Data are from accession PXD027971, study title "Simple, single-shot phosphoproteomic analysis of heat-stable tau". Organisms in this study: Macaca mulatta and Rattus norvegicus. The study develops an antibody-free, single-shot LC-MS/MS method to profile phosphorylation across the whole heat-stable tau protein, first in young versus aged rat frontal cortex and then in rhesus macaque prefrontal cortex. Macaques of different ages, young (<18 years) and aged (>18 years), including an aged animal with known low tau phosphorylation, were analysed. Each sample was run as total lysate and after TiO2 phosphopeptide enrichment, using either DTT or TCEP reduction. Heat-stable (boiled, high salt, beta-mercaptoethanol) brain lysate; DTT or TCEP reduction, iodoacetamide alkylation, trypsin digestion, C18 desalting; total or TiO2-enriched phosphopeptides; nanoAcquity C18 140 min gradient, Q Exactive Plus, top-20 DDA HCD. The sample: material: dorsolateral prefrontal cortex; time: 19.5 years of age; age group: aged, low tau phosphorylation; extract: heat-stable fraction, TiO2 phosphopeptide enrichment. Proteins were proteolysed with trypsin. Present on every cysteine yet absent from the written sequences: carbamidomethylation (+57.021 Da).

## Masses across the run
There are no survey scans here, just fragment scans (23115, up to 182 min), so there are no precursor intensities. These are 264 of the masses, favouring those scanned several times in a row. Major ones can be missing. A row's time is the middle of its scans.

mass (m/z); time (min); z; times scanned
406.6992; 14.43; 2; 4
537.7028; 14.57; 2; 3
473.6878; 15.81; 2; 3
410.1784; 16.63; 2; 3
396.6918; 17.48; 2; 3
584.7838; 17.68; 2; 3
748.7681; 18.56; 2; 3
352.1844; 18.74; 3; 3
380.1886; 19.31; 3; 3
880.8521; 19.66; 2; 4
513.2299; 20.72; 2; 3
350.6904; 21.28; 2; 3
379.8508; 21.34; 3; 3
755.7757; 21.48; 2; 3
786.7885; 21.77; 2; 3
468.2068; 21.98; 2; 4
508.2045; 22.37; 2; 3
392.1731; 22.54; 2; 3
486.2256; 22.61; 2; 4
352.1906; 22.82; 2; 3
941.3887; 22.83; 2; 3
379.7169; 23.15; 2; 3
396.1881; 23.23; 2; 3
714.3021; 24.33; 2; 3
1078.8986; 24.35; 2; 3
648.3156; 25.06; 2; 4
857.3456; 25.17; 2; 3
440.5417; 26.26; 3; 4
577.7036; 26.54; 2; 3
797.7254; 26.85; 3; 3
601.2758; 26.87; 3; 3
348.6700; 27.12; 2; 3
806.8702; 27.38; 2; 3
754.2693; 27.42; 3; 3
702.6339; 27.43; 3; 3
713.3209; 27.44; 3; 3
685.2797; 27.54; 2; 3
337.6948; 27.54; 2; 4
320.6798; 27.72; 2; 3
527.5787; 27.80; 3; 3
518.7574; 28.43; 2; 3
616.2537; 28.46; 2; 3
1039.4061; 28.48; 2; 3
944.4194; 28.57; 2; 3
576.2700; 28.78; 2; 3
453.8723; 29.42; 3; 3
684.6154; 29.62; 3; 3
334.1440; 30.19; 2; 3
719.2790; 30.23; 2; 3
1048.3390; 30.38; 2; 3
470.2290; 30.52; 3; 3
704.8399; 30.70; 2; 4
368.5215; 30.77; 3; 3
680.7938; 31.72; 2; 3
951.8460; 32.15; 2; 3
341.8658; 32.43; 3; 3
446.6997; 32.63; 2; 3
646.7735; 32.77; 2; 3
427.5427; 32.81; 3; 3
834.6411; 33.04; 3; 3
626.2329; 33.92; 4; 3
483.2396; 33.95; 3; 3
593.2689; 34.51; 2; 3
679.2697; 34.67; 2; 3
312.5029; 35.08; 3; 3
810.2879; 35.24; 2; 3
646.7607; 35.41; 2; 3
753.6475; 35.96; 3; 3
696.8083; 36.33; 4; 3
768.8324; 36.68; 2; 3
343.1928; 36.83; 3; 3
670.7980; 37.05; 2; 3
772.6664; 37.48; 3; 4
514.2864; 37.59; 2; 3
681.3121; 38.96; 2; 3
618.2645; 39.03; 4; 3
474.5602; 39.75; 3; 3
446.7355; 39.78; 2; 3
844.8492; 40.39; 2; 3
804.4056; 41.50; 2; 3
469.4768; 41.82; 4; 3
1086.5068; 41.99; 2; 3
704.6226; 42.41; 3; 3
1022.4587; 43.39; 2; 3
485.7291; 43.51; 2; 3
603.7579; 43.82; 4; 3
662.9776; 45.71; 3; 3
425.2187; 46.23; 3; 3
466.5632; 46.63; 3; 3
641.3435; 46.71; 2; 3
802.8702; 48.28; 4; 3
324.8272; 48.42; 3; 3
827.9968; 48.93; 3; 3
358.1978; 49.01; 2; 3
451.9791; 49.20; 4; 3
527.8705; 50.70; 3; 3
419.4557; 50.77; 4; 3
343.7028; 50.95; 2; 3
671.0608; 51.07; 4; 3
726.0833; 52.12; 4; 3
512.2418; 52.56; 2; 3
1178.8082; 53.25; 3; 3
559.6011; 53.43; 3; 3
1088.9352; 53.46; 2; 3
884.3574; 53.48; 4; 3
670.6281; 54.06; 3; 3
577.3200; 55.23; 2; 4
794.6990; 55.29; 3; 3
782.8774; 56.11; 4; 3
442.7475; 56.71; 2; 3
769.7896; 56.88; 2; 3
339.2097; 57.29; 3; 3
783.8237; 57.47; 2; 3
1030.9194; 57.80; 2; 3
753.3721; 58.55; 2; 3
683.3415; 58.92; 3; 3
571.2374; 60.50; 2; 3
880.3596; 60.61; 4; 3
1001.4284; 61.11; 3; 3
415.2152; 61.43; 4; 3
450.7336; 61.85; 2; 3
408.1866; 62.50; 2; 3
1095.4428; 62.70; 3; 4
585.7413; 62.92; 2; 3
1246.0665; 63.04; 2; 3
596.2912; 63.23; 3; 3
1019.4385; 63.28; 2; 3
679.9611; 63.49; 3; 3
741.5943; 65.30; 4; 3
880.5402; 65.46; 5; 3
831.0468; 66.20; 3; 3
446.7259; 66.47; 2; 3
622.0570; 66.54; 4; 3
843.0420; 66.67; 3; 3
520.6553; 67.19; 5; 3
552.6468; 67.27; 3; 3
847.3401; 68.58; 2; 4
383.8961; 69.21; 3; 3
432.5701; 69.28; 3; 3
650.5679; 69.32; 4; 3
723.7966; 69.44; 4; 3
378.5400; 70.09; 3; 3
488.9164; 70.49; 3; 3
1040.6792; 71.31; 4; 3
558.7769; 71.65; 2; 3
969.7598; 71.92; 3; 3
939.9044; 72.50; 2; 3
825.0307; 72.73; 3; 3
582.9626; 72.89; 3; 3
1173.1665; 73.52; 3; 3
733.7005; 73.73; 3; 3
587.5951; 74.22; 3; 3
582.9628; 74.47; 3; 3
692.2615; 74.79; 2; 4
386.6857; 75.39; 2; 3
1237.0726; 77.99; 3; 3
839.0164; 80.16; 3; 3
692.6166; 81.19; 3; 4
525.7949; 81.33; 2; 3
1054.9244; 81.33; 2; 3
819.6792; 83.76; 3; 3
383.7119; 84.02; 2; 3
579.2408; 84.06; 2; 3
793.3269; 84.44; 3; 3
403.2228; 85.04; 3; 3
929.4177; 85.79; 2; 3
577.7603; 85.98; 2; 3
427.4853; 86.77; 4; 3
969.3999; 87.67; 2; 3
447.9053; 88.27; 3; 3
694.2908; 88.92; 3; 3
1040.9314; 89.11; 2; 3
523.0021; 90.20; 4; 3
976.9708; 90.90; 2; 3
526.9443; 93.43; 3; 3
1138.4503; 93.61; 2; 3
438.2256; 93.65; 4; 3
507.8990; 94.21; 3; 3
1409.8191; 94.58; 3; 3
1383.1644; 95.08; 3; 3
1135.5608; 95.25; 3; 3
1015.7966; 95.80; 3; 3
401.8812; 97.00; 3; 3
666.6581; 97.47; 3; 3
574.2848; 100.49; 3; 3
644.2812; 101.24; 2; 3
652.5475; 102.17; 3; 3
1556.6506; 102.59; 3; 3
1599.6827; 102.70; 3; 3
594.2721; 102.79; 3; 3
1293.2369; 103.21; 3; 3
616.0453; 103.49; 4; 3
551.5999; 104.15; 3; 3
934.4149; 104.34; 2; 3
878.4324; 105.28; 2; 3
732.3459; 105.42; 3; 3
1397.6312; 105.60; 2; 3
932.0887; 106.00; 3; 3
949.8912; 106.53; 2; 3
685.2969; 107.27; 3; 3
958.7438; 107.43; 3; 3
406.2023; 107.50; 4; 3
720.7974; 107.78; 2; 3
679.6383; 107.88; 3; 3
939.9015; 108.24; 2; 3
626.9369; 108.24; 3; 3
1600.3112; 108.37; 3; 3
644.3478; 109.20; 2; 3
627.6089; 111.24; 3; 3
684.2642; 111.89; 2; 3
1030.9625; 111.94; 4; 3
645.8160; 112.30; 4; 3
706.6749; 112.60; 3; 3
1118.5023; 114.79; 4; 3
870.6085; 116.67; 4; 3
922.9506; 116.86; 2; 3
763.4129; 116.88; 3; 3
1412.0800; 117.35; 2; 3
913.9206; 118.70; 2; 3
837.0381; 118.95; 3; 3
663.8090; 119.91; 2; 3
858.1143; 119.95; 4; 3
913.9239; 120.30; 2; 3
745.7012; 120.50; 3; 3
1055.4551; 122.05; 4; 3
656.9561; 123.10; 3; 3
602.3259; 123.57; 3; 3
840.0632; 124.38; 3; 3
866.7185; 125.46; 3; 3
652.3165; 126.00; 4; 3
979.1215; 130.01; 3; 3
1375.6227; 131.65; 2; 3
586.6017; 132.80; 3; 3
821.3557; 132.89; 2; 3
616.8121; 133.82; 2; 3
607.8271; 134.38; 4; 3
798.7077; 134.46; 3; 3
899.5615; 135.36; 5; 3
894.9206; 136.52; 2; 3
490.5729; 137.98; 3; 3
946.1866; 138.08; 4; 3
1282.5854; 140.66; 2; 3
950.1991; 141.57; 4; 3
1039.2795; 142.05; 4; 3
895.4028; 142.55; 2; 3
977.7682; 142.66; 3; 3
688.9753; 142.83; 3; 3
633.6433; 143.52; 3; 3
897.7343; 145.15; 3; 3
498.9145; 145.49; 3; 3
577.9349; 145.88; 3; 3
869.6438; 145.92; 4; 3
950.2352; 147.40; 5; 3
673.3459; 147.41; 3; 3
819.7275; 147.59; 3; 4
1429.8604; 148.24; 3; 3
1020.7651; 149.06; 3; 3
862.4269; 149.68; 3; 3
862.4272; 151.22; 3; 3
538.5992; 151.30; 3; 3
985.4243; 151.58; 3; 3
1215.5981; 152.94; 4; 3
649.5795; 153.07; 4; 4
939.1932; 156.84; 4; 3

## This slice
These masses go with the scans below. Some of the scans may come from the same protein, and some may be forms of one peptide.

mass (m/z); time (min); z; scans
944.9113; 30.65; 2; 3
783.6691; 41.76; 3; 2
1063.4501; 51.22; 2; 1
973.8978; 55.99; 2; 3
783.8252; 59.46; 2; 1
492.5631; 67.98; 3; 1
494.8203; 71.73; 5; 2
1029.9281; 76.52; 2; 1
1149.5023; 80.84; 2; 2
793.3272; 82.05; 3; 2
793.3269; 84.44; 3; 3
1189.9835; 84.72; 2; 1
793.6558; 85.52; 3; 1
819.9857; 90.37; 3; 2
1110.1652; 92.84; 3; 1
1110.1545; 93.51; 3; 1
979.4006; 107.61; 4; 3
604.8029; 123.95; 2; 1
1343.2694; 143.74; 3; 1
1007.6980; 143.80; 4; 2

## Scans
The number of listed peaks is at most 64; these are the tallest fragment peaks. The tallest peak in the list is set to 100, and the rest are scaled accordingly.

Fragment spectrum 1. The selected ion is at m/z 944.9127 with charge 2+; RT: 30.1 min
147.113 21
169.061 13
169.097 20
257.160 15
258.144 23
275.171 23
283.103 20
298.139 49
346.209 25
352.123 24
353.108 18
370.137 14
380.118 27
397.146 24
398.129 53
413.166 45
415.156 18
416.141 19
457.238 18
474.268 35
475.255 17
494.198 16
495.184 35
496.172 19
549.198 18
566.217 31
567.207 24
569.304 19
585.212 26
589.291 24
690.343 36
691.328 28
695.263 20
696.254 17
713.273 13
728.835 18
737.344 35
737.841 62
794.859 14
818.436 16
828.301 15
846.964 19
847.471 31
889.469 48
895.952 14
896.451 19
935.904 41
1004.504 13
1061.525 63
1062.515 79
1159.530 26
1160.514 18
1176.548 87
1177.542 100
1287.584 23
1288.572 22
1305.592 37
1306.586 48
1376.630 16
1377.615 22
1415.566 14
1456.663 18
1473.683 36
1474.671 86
Top hit: DANN(+0.98)PAEDGDAKTDQAQK (0.60)
From: Non-histone chromosomal protein HMG-17 (Hmgn2, P18437, Rattus norvegicus), if the peptide is right
Assigned peaks:
147.11  y1
169.06  b2-H2O
169.10  int(PA)
257.16  y2-H2O
258.14  y2-NH3
275.17  y2
283.10  b3-H2O
298.14  int(PAE)
346.21  y3
398.13  b4-H2O
413.17  int(N(+0.98)PAE)
416.14  b4
457.24  y4-NH3
474.27  y4
495.18  b5-H2O
496.17  b5-NH3
566.22  b6-H2O
567.21  b6-NH3
585.21  int(PAEDGD)
589.29  y5
690.34  y6
695.26  b7-H2O
713.27  b7
728.84  y14-NH3^2
737.34  y14^2
737.84  y14^2 isotope
794.86  y15^2
818.44  y7
828.30  b8
889.47  y8
935.90  precursor-H2O^2
1004.50  y9
1061.53  y10
1159.53  y11-NH3
1176.55  y11
1177.54  y11 isotope
1287.58  y12-H2O
1288.57  y12-NH3
1305.59  y12
1306.59  y12 isotope
1376.63  y13
1415.57  b14
1456.66  y14-NH3
1473.68  y14

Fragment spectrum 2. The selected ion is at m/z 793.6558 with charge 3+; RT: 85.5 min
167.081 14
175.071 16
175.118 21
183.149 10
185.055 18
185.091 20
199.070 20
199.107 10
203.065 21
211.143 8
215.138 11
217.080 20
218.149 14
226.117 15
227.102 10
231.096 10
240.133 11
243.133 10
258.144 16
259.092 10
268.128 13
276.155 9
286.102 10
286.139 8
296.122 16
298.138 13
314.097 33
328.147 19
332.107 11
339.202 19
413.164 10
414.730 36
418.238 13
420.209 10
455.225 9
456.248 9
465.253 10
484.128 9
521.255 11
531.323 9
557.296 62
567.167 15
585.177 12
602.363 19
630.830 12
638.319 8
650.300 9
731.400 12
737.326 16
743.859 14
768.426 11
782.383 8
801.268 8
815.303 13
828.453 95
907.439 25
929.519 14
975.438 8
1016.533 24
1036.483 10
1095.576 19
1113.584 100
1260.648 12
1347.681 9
Top hit: DSES(+79.97)SN(+0.98)DDTSFPSTPEAIKDR (0.55); or DSESS(+79.97)NDDTSFPSTPEAIKDR with an M+1 precursor (0.20); or DSES(+79.97)SNDDTSFPSTPEAIKDR with an M+1 precursor (0.10)
From: Reticulon (RTN4, F6UZQ6)
Assigned peaks, assuming the first:
167.08  int(PS-H2O)
175.07  a2
175.12  y1
185.06  b2-H2O
185.09  int(PS)
199.07  int(SE-H2O)
199.11  int(TP)
203.07  b2
217.08  int(SE)
227.10  int(PE)
268.13  int(PST-H2O)
286.14  int(PST)
298.14  int(PEA)
314.10  b3-H2O
328.15  int(TPE)
332.11  b3
414.73  y7^2
418.24  y3
456.25  y8-H2O^2
465.25  y8^2
531.32  y4
557.30  y10^2
602.36  y5
630.83  y11^2
731.40  y6
782.38  y14^2
828.45  y7
975.44  y18-H3PO4^2
1016.53  y9
1095.58  y10-H2O
1113.58  y10
1260.65  y11
1347.68  y12

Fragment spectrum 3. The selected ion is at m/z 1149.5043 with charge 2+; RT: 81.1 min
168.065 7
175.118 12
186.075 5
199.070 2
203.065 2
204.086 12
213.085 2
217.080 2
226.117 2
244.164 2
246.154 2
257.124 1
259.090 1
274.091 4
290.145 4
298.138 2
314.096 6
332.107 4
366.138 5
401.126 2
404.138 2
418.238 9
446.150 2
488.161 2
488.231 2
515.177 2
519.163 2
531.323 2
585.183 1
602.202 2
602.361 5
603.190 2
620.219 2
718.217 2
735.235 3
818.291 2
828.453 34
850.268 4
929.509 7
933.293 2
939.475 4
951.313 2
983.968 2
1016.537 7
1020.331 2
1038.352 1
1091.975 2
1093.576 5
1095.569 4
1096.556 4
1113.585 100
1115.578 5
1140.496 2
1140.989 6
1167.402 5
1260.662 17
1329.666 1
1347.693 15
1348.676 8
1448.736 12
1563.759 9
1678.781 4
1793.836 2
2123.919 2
Top hit: DSESSNDDTSFPSTPEAIKDR (0.99)
From: Reticulon (RTN4, F6UZQ6)
Assigned peaks:
175.12  y1
199.07  int(SE-H2O)
203.07  b2
217.08  int(SE)
290.15  y2
298.14  int(PEA)
314.10  b3-H2O
332.11  b3
401.13  b4-H2O
404.14  int(SSND)
418.24  y3
446.15  int(NDDT)
488.16  b5-H2O
531.32  y4
602.20  b6-H2O
602.36  y5
603.19  b6-NH3
620.22  b6
718.22  b7-NH3
735.24  b7
828.45  y7
850.27  b8
929.51  y8
933.29  b9-H2O
951.31  b9
983.97  y18^2
1016.54  y9
1020.33  b10-H2O
1038.35  b10
1091.98  y20^2
1095.57  y10-H2O
1096.56  y10-NH3
1113.59  y10
1140.50  precursor-H2O^2
1140.99  precursor-NH3^2
1167.40  b11-H2O
1260.66  y11
1329.67  y12-H2O
1347.69  y12
1448.74  y13
1563.76  y14
1678.78  y15
2123.92  b20

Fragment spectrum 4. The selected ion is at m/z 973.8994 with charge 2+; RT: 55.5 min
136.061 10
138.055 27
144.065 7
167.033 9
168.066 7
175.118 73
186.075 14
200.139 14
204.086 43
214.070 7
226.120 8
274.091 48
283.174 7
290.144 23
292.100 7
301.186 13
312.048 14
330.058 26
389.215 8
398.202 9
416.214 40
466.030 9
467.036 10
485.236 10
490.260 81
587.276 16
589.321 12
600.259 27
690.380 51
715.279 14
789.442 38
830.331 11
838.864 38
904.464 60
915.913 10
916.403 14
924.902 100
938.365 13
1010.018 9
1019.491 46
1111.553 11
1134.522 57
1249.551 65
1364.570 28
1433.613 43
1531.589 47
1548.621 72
Top hit: TAKDS(+79.97)DDDDDVTVTVDR (0.99)
From: Syntaxin-1A (Stx1a, P32851, Rattus norvegicus)
Assigned peaks:
175.12  y1
200.14  int(AK)
283.17  b3-H2O
290.14  y2
301.19  b3
389.22  y3
398.20  b4-H2O
416.21  b4
485.24  b5-H3PO4
490.26  y4
589.32  y5
600.26  b6-H3PO4
690.38  y6
715.28  b7-H3PO4
789.44  y7
838.86  y15-H3PO4^2
904.46  y8
924.90  precursor-H3PO4^2
1019.49  y9
1134.52  y10
1249.55  y11
1364.57  y12
1433.61  y13-H3PO4
1531.59  y13
1548.62  y14-H3PO4

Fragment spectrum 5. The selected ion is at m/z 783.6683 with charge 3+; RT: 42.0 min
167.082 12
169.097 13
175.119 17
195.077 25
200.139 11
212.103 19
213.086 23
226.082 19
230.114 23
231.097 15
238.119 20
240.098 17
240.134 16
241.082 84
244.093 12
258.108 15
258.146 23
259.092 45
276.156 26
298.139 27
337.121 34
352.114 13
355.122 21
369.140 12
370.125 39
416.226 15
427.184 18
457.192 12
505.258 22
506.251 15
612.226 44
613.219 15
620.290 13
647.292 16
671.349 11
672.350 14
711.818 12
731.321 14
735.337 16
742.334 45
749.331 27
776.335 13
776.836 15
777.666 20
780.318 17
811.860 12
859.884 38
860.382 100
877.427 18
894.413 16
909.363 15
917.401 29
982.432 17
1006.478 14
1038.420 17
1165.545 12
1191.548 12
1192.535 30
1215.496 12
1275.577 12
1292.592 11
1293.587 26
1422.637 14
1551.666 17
Top hit: QEEENPAEETGEEKQ(+0.98)DTQEK (0.95); or QEEENPAEETGEEKQDTQ(+0.98)EK (0.05)
Localization is not certain.
From: Alpha-endosulfine (ENSA, A0A1D5QWW1)
Assigned peaks, assuming the first:
169.10  int(PA)
212.10  int(NP)
213.09  int(ET-H2O)
226.08  int(EN-H2O)
230.11  a2
231.10  int(ET)
240.10  b2-H2O
241.08  b2-NH3
244.09  int(EN)
258.11  b2
258.15  y2-H2O
259.09  int(EE)
276.16  y2
298.14  int(PAE)
369.14  b3-H2O
370.13  b3-NH3
427.18  int(PAEE)
505.26  y4
612.23  b5-H2O
613.22  b5-NH3
620.29  y5
647.29  y11^2
711.82  y12^2
731.32  y6-H2O
749.33  y6
776.34  y13^2
776.84  y13^2 isotope
777.67  precursor-H2O^3
780.32  b7-H2O
811.86  y14^2
860.38  y15^2
877.43  y7
909.36  b8-H2O
917.40  y16^2
1006.48  y8
1192.54  y10
1275.58  y11-H2O
1293.59  y11
1422.64  y12
1551.67  y13

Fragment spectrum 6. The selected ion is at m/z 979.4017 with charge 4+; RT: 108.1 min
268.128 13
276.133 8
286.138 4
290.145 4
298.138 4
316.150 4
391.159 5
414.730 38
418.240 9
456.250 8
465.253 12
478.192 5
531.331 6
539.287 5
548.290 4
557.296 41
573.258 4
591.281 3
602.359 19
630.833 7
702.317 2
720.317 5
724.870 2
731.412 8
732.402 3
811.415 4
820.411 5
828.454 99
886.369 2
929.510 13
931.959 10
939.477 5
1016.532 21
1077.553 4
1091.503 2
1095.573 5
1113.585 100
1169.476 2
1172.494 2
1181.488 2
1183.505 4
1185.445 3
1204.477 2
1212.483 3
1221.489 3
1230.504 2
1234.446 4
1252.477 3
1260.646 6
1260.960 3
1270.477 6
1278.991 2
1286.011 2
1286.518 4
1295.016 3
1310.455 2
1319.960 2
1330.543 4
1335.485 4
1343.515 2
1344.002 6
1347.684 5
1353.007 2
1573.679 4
Top hit: GFADSLEQTNHEKDS(+79.97)ESS(+79.97)NDDTSFPSTPEAIKDR (0.25); or GFADSLEQTNHEKDS(+79.97)ES(+79.97)SNDDTSFPSTPEAIKDR (0.20); or GFADSLEQTNHEKDSES(+79.97)S(+79.97)NDDTSFPSTPEAIKDR (0.20); or GFADSLEQT(+79.97)NHEKDSES(+79.97)SNDDTSFPSTPEAIKDR (0.10)
Localization is not certain.
From: Reticulon (RTN4, F6UZQ6), if the peptide is right
Assigned peaks, assuming the first:
268.13  int(PST-H2O)
276.13  b3
286.14  int(PST)
290.15  y2
298.14  int(PEA)
316.15  int(DSL)
391.16  b4
414.73  y7^2
418.24  y3
456.25  y8-H2O^2
465.25  y8^2
478.19  b5
548.29  y10-H2O^2
557.30  y10^2
573.26  b6-H2O
602.36  y5
630.83  y11^2
720.32  b7
724.87  y13^2
828.45  y7
929.51  y8
1016.53  y9
1095.57  y10-H2O
1113.59  y10
1183.51  b11-NH3
1260.65  y11
1278.99  b23-H3PO4^2
1286.52  y33^3
1347.68  y12

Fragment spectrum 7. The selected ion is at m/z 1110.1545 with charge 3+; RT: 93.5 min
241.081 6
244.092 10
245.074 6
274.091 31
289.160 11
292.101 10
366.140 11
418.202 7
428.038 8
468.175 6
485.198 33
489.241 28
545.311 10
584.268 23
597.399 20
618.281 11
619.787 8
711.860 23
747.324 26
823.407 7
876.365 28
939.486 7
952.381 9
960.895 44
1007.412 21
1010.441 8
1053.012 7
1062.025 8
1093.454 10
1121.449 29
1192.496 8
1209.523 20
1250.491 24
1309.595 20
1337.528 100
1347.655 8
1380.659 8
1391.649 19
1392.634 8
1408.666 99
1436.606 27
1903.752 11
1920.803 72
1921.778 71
Top hit: AKPEPEVNGGSGDAVPSGNEVSENMEEEAENR (0.90)
From: Nuclear autoantigenic sperm protein (NASP, F7GR05)
Assigned peaks:
244.09  int(NE)
289.16  y2
418.20  y3
485.20  int(PSGNE)
489.24  y4
584.27  int(PSGNEV)
618.28  y5
619.79  b13^2
747.32  y6
876.37  y7
952.38  y17-NH3^2
960.90  y17^2
1007.41  y8
1010.44  y18^2
1121.45  y9
1250.49  y10
1309.60  b14
1337.53  y11
1391.65  b15-NH3
1408.67  b15
1436.61  y12
1903.75  y17-NH3
1920.80  y17

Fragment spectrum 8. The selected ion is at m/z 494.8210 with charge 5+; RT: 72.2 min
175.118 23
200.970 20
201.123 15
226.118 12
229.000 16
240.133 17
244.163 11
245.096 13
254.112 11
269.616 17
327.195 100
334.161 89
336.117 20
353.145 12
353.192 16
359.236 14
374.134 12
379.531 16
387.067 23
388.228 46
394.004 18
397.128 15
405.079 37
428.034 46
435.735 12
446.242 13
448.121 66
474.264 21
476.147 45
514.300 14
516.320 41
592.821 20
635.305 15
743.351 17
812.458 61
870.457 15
Top hit: unknown

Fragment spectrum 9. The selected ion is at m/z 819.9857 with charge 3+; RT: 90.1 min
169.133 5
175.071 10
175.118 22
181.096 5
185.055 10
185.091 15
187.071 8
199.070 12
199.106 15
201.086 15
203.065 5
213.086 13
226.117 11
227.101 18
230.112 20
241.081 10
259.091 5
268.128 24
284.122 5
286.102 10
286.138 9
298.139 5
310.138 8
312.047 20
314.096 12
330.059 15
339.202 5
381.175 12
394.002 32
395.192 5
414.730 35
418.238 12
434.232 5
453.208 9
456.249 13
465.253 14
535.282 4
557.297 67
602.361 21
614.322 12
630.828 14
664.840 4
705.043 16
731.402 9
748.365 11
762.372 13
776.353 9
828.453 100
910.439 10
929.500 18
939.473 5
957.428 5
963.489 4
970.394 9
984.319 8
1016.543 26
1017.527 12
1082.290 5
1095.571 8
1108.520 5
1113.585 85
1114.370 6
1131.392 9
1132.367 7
Top hit: DSES(+79.97)S(+79.97)NDDTSFPSTPEAIKDR (0.30); or DSESS(+79.97)NDDTS(+79.97)FPSTPEAIKDR (0.10); or DSESS(+79.97)NDDT(+79.97)SFPSTPEAIKDR (0.10); or DSES(+79.97)SNDDTS(+79.97)FPSTPEAIKDR (0.10)
Localization is not certain.
From: Reticulon (RTN4, F6UZQ6), if the peptide is right
Assigned peaks, assuming the first:
175.07  a2
175.12  y1
181.10  int(TP-H2O)
185.06  b2-H2O
185.09  int(PS)
199.11  int(TP)
201.09  int(EA)
203.07  b2
227.10  int(PE)
268.13  int(PST-H2O)
286.14  int(PST)
298.14  int(PEA)
314.10  b3-H2O
414.73  y7^2
418.24  y3
456.25  y8-H2O^2
465.25  y8^2
557.30  y10^2
602.36  y5
630.83  y11^2
731.40  y6
828.45  y7
929.50  y8
1095.57  y10-H2O
1113.59  y10

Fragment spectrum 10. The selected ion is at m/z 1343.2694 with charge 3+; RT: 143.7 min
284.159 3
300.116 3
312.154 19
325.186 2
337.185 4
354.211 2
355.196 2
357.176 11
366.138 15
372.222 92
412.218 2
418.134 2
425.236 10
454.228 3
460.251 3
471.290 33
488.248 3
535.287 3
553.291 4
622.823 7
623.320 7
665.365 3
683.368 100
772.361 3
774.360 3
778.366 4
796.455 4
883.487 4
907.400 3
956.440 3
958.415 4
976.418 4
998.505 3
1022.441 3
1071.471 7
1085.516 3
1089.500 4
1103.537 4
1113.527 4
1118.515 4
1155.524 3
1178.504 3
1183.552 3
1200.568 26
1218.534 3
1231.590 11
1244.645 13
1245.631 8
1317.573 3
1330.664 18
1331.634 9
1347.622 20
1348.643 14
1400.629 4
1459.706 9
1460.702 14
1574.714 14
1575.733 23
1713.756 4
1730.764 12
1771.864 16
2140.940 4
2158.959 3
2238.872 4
Top hit: VEQPVPDHSELVEDSS(+79.97)PDSEPVDLFSDDSIPDVPQK (0.75); or VEQPVPDHSELVEDS(+79.97)SPDSEPVDLFSDDSIPDVPQK (0.10); or VEQPVPDHSELVEDSSPDS(+79.97)EPVDLFSDDSIPDVPQK (0.10)
Localization is not certain.
From: Reticulon (RTN4, F6UZQ6)
Assigned peaks, assuming the first:
300.12  int(PDS)
312.15  int(VPD)
325.19  int(QPV)
354.21  y3-H2O
355.20  y3-NH3
357.18  b3
372.22  y3
425.24  int(PVDL)
454.23  b4
471.29  y4
535.29  b5-H2O
553.29  b5
665.37  y6-H2O
683.37  y6
796.46  y7
883.49  y8
998.51  y9
1113.53  y10
1118.52  b10
1183.55  y11-NH3
1200.57  y11
1218.53  b22-NH3^2
1231.59  b11
1330.66  b12
1347.62  y12
1459.71  b13
1460.70  y13
1574.71  b14
1575.73  y14
1730.76  b16-H3PO4
1771.86  y16
2158.96  b20-H3PO4
2238.87  b20-H2O

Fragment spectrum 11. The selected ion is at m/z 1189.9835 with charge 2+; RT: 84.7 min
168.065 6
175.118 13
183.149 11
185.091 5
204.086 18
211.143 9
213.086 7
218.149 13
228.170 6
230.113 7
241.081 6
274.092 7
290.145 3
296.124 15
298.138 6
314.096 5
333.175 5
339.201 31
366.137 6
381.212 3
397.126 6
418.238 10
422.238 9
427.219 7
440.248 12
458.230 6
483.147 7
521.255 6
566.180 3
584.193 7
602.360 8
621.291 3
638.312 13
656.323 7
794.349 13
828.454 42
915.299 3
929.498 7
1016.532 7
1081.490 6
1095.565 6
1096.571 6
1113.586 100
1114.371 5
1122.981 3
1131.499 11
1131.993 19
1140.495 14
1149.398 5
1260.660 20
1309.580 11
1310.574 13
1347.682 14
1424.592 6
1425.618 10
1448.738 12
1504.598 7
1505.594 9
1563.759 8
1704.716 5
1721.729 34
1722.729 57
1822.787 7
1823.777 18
Top hit: DS(+79.97)ESSNDDTSFPSTPEAIKDR with an M+1 precursor (0.35); or DSES(+79.97)SNDDTSFPSTPEAIKDR with an M+1 precursor (0.30); or DSESS(+79.97)NDDTSFPSTPEAIKDR with an M+1 precursor (0.30); or DS(+79.97)ESSN(+0.98)DDTSFPSTPEAIKDR (0.05)
From: Reticulon (RTN4, F6UZQ6)
Assigned peaks, assuming the first:
175.12  y1
290.15  y2
298.14  int(PEA)
314.10  b3-H3PO4
418.24  y3
602.36  y5
828.45  y7
929.50  y8
1016.53  y9
1095.57  y10-H2O
1096.57  y10-H2O isotope
1113.59  y10
1140.50  precursor-H3PO4^2
1260.66  y11
1347.68  y12
1448.74  y13
1563.76  y14

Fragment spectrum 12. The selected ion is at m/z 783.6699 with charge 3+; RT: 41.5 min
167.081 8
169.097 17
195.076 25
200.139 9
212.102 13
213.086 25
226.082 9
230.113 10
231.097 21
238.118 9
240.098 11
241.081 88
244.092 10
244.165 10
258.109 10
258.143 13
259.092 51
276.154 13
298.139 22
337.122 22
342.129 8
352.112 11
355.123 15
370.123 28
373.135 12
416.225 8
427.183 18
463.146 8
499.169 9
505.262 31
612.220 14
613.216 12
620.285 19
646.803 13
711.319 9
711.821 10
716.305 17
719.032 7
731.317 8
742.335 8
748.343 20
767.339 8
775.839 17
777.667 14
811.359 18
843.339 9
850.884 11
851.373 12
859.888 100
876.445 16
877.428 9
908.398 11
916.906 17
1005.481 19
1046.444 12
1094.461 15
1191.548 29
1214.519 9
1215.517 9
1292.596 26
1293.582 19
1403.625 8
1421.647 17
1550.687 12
Top hit: QEEENPAEETGEEKQDTQEK with an M+1 precursor (0.90)
From: Alpha-endosulfine (ENSA, A0A1D5QWW1)
Assigned peaks:
169.10  int(PA)
212.10  int(NP)
213.09  int(ET-H2O)
226.08  int(EN-H2O)
230.11  a2
231.10  int(ET)
240.10  b2-H2O
241.08  b2-NH3
244.09  int(EN)
258.11  b2
258.14  y2-H2O
259.09  int(EE)
276.15  y2
298.14  int(PAE)
355.12  int(EEN-H2O)
370.12  b3-NH3
373.14  int(EEN)
427.18  int(PAEE)
499.17  b4-NH3
505.26  y4
612.22  b5-H2O
613.22  b5-NH3
620.29  y5
646.80  y11^2
711.32  y12^2
711.82  y12^2 isotope
731.32  y6-NH3
748.34  y6
767.34  y13-NH3^2
775.84  y13^2
777.67  precursor-NH3^3
811.36  y14^2
850.88  y15-H2O^2
851.37  y15-NH3^2
859.89  y15^2
876.45  y7
908.40  y16-NH3^2
916.91  y16^2
1005.48  y8
1191.55  y10
1292.60  y11
1403.63  y12-H2O
1421.65  y12
1550.69  y13

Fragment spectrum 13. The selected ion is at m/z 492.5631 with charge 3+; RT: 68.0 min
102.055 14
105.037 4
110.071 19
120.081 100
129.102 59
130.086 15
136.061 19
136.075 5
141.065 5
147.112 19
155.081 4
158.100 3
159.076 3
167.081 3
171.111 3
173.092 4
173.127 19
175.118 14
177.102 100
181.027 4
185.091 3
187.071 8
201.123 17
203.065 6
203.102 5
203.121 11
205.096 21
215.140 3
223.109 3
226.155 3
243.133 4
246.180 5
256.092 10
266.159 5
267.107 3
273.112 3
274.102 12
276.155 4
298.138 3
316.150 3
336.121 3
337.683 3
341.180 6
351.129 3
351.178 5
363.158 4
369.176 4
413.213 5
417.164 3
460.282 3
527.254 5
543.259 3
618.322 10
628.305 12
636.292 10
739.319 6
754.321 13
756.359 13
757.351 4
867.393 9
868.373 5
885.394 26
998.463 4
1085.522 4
Top hit: GFADSLEQTNHEK (0.99)
From: Reticulon (RTN4, F6UZQ6)
Assigned peaks:
102.06  imm. E
110.07  imm. H
120.08  imm. F
129.10  y1-H2O
130.09  y1-NH3
147.11  y1
159.08  int(AD-CO)
173.13  int(SL-CO)
177.10  a2
187.07  int(AD)
201.12  int(SL)
203.07  int(DS)
205.10  b2
215.14  int(LE-CO)
243.13  int(LE)
256.09  int(ADS-H2O)
267.11  int(HE)
274.10  int(ADS)
276.16  y2
298.14  int(DSL-H2O)
316.15  int(DSL)
413.21  y3
527.25  y4
543.26  y9^2
628.31  y5
636.29  y11^2
756.36  y6
867.39  y7-H2O
868.37  y7-NH3
885.39  y7
1085.52  y9

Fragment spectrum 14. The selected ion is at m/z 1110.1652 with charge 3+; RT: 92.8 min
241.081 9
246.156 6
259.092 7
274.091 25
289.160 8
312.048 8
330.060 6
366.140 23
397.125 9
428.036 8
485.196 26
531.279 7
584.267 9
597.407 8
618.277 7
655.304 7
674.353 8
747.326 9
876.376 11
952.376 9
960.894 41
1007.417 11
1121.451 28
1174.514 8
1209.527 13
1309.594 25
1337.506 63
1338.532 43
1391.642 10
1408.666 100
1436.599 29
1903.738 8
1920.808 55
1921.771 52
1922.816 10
Same precursor as scan 7. The peaks in common include that scan's y6, y7, y8, y9, y11, y12, y17 and y17^2.
Top hit: AKPEPEVNGGSGDAVPSGNEVSENMEEEAENR (0.90)
From: Nuclear autoantigenic sperm protein (NASP, F7GR05)
Assigned peaks:
241.08  int(EE-H2O)
259.09  int(EE)
289.16  y2
485.20  int(PSGNE)
584.27  int(PSGNEV)
618.28  y5
655.30  b14^2
747.33  y6
876.38  y7
952.38  y17-NH3^2
960.89  y17^2
1007.42  y8
1121.45  y9
1309.59  b14
1337.51  y11
1391.64  b15-NH3
1408.67  b15
1436.60  y12
1903.74  y17-NH3
1920.81  y17

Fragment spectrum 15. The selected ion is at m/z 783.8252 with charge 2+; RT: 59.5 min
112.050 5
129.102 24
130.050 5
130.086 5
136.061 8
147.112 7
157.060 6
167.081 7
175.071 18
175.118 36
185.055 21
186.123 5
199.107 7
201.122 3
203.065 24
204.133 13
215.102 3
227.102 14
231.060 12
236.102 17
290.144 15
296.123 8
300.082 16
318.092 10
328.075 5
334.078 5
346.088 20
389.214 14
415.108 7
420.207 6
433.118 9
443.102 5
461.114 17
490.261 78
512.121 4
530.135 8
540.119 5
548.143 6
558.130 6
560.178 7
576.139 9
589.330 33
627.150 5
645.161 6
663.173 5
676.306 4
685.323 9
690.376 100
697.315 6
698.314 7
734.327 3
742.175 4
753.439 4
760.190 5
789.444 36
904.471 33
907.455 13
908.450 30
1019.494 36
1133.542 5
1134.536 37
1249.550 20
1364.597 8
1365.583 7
Relative to scan 4, this peptide measures about 380.15 Da lighter. Shared peaks include scan 4's y3, y4, y5, y6, y7, y8, y9 and y11.
Top hit: DSDDDDDVTVTVDR (0.99)
From: Syntaxin-1A (Stx1a, P32851, Rattus norvegicus)
Assigned peaks:
175.07  a2
175.12  y1
185.06  b2-H2O
201.12  int(VT)
203.07  b2
215.10  int(DV)
231.06  int(DD)
290.14  y2
300.08  b3-H2O
318.09  b3
346.09  int(DDD)
389.21  y3
415.11  b4-H2O
433.12  b4
461.11  int(DDDD)
490.26  y4
530.14  b5-H2O
548.14  b5
589.33  y5
645.16  b6-H2O
663.17  b6
690.38  y6
760.19  b7-H2O
789.44  y7
904.47  y8
1019.49  y9
1249.55  y11

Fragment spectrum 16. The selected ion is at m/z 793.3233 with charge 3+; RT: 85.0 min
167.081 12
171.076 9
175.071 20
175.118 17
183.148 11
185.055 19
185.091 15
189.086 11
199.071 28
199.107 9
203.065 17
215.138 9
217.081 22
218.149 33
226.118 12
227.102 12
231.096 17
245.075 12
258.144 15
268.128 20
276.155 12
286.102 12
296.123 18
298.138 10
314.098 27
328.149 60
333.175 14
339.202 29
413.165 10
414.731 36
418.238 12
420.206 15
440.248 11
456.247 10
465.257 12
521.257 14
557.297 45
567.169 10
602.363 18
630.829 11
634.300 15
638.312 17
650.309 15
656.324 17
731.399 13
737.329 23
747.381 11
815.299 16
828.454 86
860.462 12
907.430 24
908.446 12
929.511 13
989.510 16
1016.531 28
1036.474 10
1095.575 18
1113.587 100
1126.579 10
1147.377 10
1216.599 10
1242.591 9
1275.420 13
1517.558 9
Top hit: DSESS(+79.97)NDDTSFPSTPEAIKDR (0.30); or DSESSNDDTS(+79.97)FPSTPEAIKDR (0.25); or DSES(+79.97)SNDDTSFPSTPEAIKDR (0.20); or DSESSNDDT(+79.97)SFPSTPEAIKDR (0.10)
Localization is not certain.
From: Reticulon (RTN4, F6UZQ6)
Assigned peaks, assuming the first:
167.08  int(PS-H2O)
171.08  int(TS-H2O)
175.07  a2
175.12  y1
185.06  b2-H2O
185.09  int(PS)
189.09  int(TS)
199.07  int(SE-H2O)
199.11  int(TP)
203.07  b2
217.08  int(SE)
227.10  int(PE)
298.14  int(PEA)
314.10  b3-H2O
328.15  int(TPE)
414.73  y7^2
418.24  y3
456.25  y8-H2O^2
465.26  y8^2
557.30  y10^2
602.36  y5
630.83  y11^2
731.40  y6
828.45  y7
929.51  y8
1016.53  y9
1095.58  y10-H2O
1113.59  y10

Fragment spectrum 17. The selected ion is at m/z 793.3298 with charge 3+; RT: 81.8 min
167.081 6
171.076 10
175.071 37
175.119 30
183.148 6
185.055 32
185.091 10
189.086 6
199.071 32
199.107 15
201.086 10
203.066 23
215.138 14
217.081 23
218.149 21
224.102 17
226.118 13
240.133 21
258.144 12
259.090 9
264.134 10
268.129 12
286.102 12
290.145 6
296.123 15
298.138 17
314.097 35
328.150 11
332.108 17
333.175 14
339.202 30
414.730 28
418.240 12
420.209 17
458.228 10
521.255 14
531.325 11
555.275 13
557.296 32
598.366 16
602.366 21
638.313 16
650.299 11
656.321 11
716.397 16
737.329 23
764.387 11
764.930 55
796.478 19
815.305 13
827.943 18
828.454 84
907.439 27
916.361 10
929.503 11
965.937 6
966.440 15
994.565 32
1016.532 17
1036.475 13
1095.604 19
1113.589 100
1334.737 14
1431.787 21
Top hit: DSESSNDDTS(+79.97)FPSTPEAIKDR (0.40); or DSESS(+79.97)NDDTSFPSTPEAIKDR (0.25); or DSESSNDDT(+79.97)SFPSTPEAIKDR (0.20); or DSES(+79.97)SNDDTSFPSTPEAIKDR (0.10)
Localization is not certain.
From: Reticulon (RTN4, F6UZQ6)
Assigned peaks, assuming the first:
175.07  a2
175.12  y1
185.06  b2-H2O
203.07  b2
290.15  y2
298.14  int(PEA)
314.10  b3-H2O
328.15  int(TPE)
332.11  b3
414.73  y7^2
418.24  y3
531.33  y4
557.30  y10^2
602.37  y5
828.45  y7
929.50  y8
1016.53  y9
1113.59  y10

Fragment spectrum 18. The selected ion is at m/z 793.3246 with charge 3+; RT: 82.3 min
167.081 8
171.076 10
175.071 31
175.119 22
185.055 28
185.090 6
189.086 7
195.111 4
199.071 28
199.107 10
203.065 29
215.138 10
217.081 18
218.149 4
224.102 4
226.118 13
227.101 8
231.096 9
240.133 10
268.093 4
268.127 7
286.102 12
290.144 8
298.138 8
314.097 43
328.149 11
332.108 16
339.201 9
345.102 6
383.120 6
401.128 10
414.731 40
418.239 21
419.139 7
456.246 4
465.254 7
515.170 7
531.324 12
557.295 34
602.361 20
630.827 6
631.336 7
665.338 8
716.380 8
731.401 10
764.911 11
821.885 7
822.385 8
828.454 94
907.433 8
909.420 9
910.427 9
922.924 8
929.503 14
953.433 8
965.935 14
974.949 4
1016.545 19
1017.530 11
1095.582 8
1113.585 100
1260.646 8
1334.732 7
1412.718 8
Compared with scan 3, the neutral mass is about 79.96 Da heavier. Recurring here: scan 3's y3, y4, y5, y7, y8, y9, y10 and y11.
Top hit: DSESSNDDTS(+79.97)FPSTPEAIKDR (0.80); or DSESS(+79.97)NDDTSFPSTPEAIKDR (0.10); or DSESSNDDT(+79.97)SFPSTPEAIKDR (0.05)
Localization is not certain.
From: Reticulon (RTN4, F6UZQ6)
Assigned peaks, assuming the first:
167.08  int(PS-H2O)
171.08  int(ST-H2O)
175.07  a2
175.12  y1
185.06  b2-H2O
185.09  int(PS)
189.09  int(ST)
199.07  int(SE-H2O)
199.11  int(TP)
203.07  b2
217.08  int(SE)
227.10  int(PE)
290.14  y2
298.14  int(PEA)
314.10  b3-H2O
328.15  int(TPE)
332.11  b3
345.10  int(NDD)
401.13  b4-H2O
414.73  y7^2
418.24  y3
419.14  b4
456.25  y8-H2O^2
465.25  y8^2
531.32  y4
557.30  y10^2
602.36  y5
630.83  y11^2
665.34  y12-H3PO4^2
731.40  y6
828.45  y7
929.50  y8
974.95  y18-H3PO4^2
1016.55  y9
1095.58  y10-H2O
1113.59  y10
1260.65  y11

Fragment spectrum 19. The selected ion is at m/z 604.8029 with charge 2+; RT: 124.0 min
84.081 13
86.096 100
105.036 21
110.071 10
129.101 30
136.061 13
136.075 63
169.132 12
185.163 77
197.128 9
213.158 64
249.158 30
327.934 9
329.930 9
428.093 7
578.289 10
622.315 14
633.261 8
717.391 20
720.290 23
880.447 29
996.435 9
Top hit: VLYLSAFTS(+79.97)K (0.55); or VLYLSAFT(+79.97)SK (0.25); or VLYLS(+79.97)AFTSK (0.10)
Localization is not certain.
From: Thy-1 membrane glycoprotein (EGK_06992, A0A8J8Y396)
Assigned peaks, assuming the first:
84.08  imm. K-NH3
86.10  imm. L/I
129.10  y1-H2O
136.08  imm. Y
185.16  a2
213.16  b2
622.32  y6-H3PO4
633.26  y5
720.29  y6
996.44  y8

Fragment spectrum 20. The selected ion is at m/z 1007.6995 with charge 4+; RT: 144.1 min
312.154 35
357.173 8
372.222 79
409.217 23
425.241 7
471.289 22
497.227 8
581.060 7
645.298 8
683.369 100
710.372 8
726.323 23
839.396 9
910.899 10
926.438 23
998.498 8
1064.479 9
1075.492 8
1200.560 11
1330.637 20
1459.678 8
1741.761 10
Top hit: VEQPVPDHSELVEDSS(+79.97)PDSEPVDLFSDDSIPDVPQK (0.35); or VEQPVPDHSELVEDSSPDS(+79.97)EPVDLFSDDSIPDVPQK (0.10); or VEQPVPDHSELVEDS(+79.97)SPDSEPVDLFSDDSIPDVPQK (0.10)
Localization is not certain.
From: Reticulon (RTN4, F6UZQ6), if the peptide is right
Assigned peaks, assuming the first:
312.15  int(VPD)
357.17  b3
372.22  y3
471.29  y4
683.37  y6
998.50  y9
1200.56  y11
1330.64  b12
1459.68  b13

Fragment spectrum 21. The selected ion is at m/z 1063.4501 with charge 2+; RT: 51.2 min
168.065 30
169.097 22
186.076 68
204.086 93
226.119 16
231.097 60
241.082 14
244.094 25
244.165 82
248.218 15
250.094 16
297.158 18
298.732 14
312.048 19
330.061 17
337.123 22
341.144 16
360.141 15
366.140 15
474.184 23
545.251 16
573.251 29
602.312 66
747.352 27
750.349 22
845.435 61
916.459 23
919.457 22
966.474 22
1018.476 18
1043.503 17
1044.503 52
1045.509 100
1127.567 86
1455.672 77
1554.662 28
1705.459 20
Top hit: TEENVSDGS(+79.97)PNAGSVEQTPK (0.65); or TEENVS(+79.97)DGSPNAGSVEQTPK (0.20)
Localization is not certain.
From: Cyclin-dependent kinase inhibitor 1B (CDKN1B, A0A1D5RC88)
Assigned peaks, assuming the first:
231.10  b2
244.09  int(EN)
244.17  y2
360.14  b3
474.18  b4
545.25  a5
573.25  b5
602.31  y5
845.44  y8
1127.57  y11
1455.67  y15-H3PO4

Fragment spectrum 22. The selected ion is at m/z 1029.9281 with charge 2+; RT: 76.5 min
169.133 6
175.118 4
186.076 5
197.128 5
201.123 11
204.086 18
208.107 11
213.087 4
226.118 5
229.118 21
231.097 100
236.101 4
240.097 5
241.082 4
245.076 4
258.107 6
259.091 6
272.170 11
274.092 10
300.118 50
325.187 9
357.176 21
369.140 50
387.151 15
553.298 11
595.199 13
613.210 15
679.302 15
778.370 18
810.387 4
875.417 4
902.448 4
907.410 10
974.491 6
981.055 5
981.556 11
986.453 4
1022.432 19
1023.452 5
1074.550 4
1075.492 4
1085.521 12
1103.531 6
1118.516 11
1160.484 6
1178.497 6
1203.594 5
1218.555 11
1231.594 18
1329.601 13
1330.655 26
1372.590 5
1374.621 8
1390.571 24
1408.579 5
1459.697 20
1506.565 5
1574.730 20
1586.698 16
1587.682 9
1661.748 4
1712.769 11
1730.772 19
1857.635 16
Top hit: VEQPVPDHSELVEDSS(+79.97)PD (0.95)
From: Reticulon (RTN4, F6UZQ6)
Assigned peaks:
169.13  int(PV-CO)
197.13  int(PV)
201.12  a2
213.09  y2-H2O
226.12  int(QP)
229.12  b2
231.10  y2
240.10  int(EQ-H2O)
245.08  int(ED)
258.11  int(EQ)
300.12  y3-H3PO4
325.19  int(QPV)
357.18  b3
387.15  y4-H3PO4
553.30  b5
679.30  int(PDHSEL)
902.45  b8
1118.52  b10
1203.59  a11
1231.59  b11
1330.66  b12
1408.58  y13-H3PO4
1459.70  b13
1506.57  y13
1574.73  b14
1661.75  b15
1730.77  b16-H3PO4

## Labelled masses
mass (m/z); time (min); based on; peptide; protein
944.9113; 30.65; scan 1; DANN(+0.98)PAEDGDAKTDQAQK (uncertain); Hmgn2, if the peptide is right
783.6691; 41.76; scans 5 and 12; QEEENPAEETGEEKQ(+0.98)DTQEK (site uncertain); ENSA
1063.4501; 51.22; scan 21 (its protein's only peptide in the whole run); TEENVSDGS(+79.97)PNAGSVEQTPK (site uncertain); CDKN1B (rests on one peptide)
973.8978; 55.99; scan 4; TAKDS(+79.97)DDDDDVTVTVDR; Stx1a
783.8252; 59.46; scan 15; DSDDDDDVTVTVDR; Stx1a
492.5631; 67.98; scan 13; GFADSLEQTNHEK; RTN4
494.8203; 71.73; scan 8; unassigned; -
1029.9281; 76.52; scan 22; VEQPVPDHSELVEDSS(+79.97)PD; RTN4
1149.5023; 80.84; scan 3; DSESSNDDTSFPSTPEAIKDR; RTN4
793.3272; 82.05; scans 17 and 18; DSESSNDDTS(+79.97)FPSTPEAIKDR (site uncertain); RTN4
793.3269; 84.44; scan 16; DSESS(+79.97)NDDTSFPSTPEAIKDR (site uncertain); RTN4
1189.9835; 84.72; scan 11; DS(+79.97)ESSNDDTSFPSTPEAIKDR with an M+1 precursor (modification uncertain); RTN4
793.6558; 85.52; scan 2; DSES(+79.97)SN(+0.98)DDTSFPSTPEAIKDR (modification uncertain); RTN4
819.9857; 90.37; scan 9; DSES(+79.97)S(+79.97)NDDTSFPSTPEAIKDR (only a guess); RTN4, if the peptide is right
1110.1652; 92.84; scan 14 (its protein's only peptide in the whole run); AKPEPEVNGGSGDAVPSGNEVSENMEEEAENR; NASP (rests on one peptide)
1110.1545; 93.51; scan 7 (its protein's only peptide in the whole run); AKPEPEVNGGSGDAVPSGNEVSENMEEEAENR; NASP (rests on one peptide)
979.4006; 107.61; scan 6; GFADSLEQTNHEKDS(+79.97)ESS(+79.97)NDDTSFPSTPEAIKDR (only a guess); RTN4, if the peptide is right
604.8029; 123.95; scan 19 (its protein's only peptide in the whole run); VLYLSAFTS(+79.97)K (site uncertain); Thy-1 membrane glycoprotein (A0A8J8Y396) (rests on one peptide)
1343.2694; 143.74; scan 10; VEQPVPDHSELVEDSS(+79.97)PDSEPVDLFSDDSIPDVPQK (site uncertain); RTN4
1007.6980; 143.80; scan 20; VEQPVPDHSELVEDSS(+79.97)PDSEPVDLFSDDSIPDVPQK (only a guess); RTN4, if the peptide is right

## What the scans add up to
- Scans 2, 3, 10, 11, 13, 16, 17, 18 and 22: 4 peptides of Reticulon (RTN4, F6UZQ6). These scans cover residues 425-458 and 725-760 of its 1193 residues. Scans 6, 9 and 20 may belong here too.
- Scans 4 and 15: 2 peptides of Syntaxin-1A (Stx1a, P32851, Rattus norvegicus). These scans cover residues 10-26 of its 288 residues.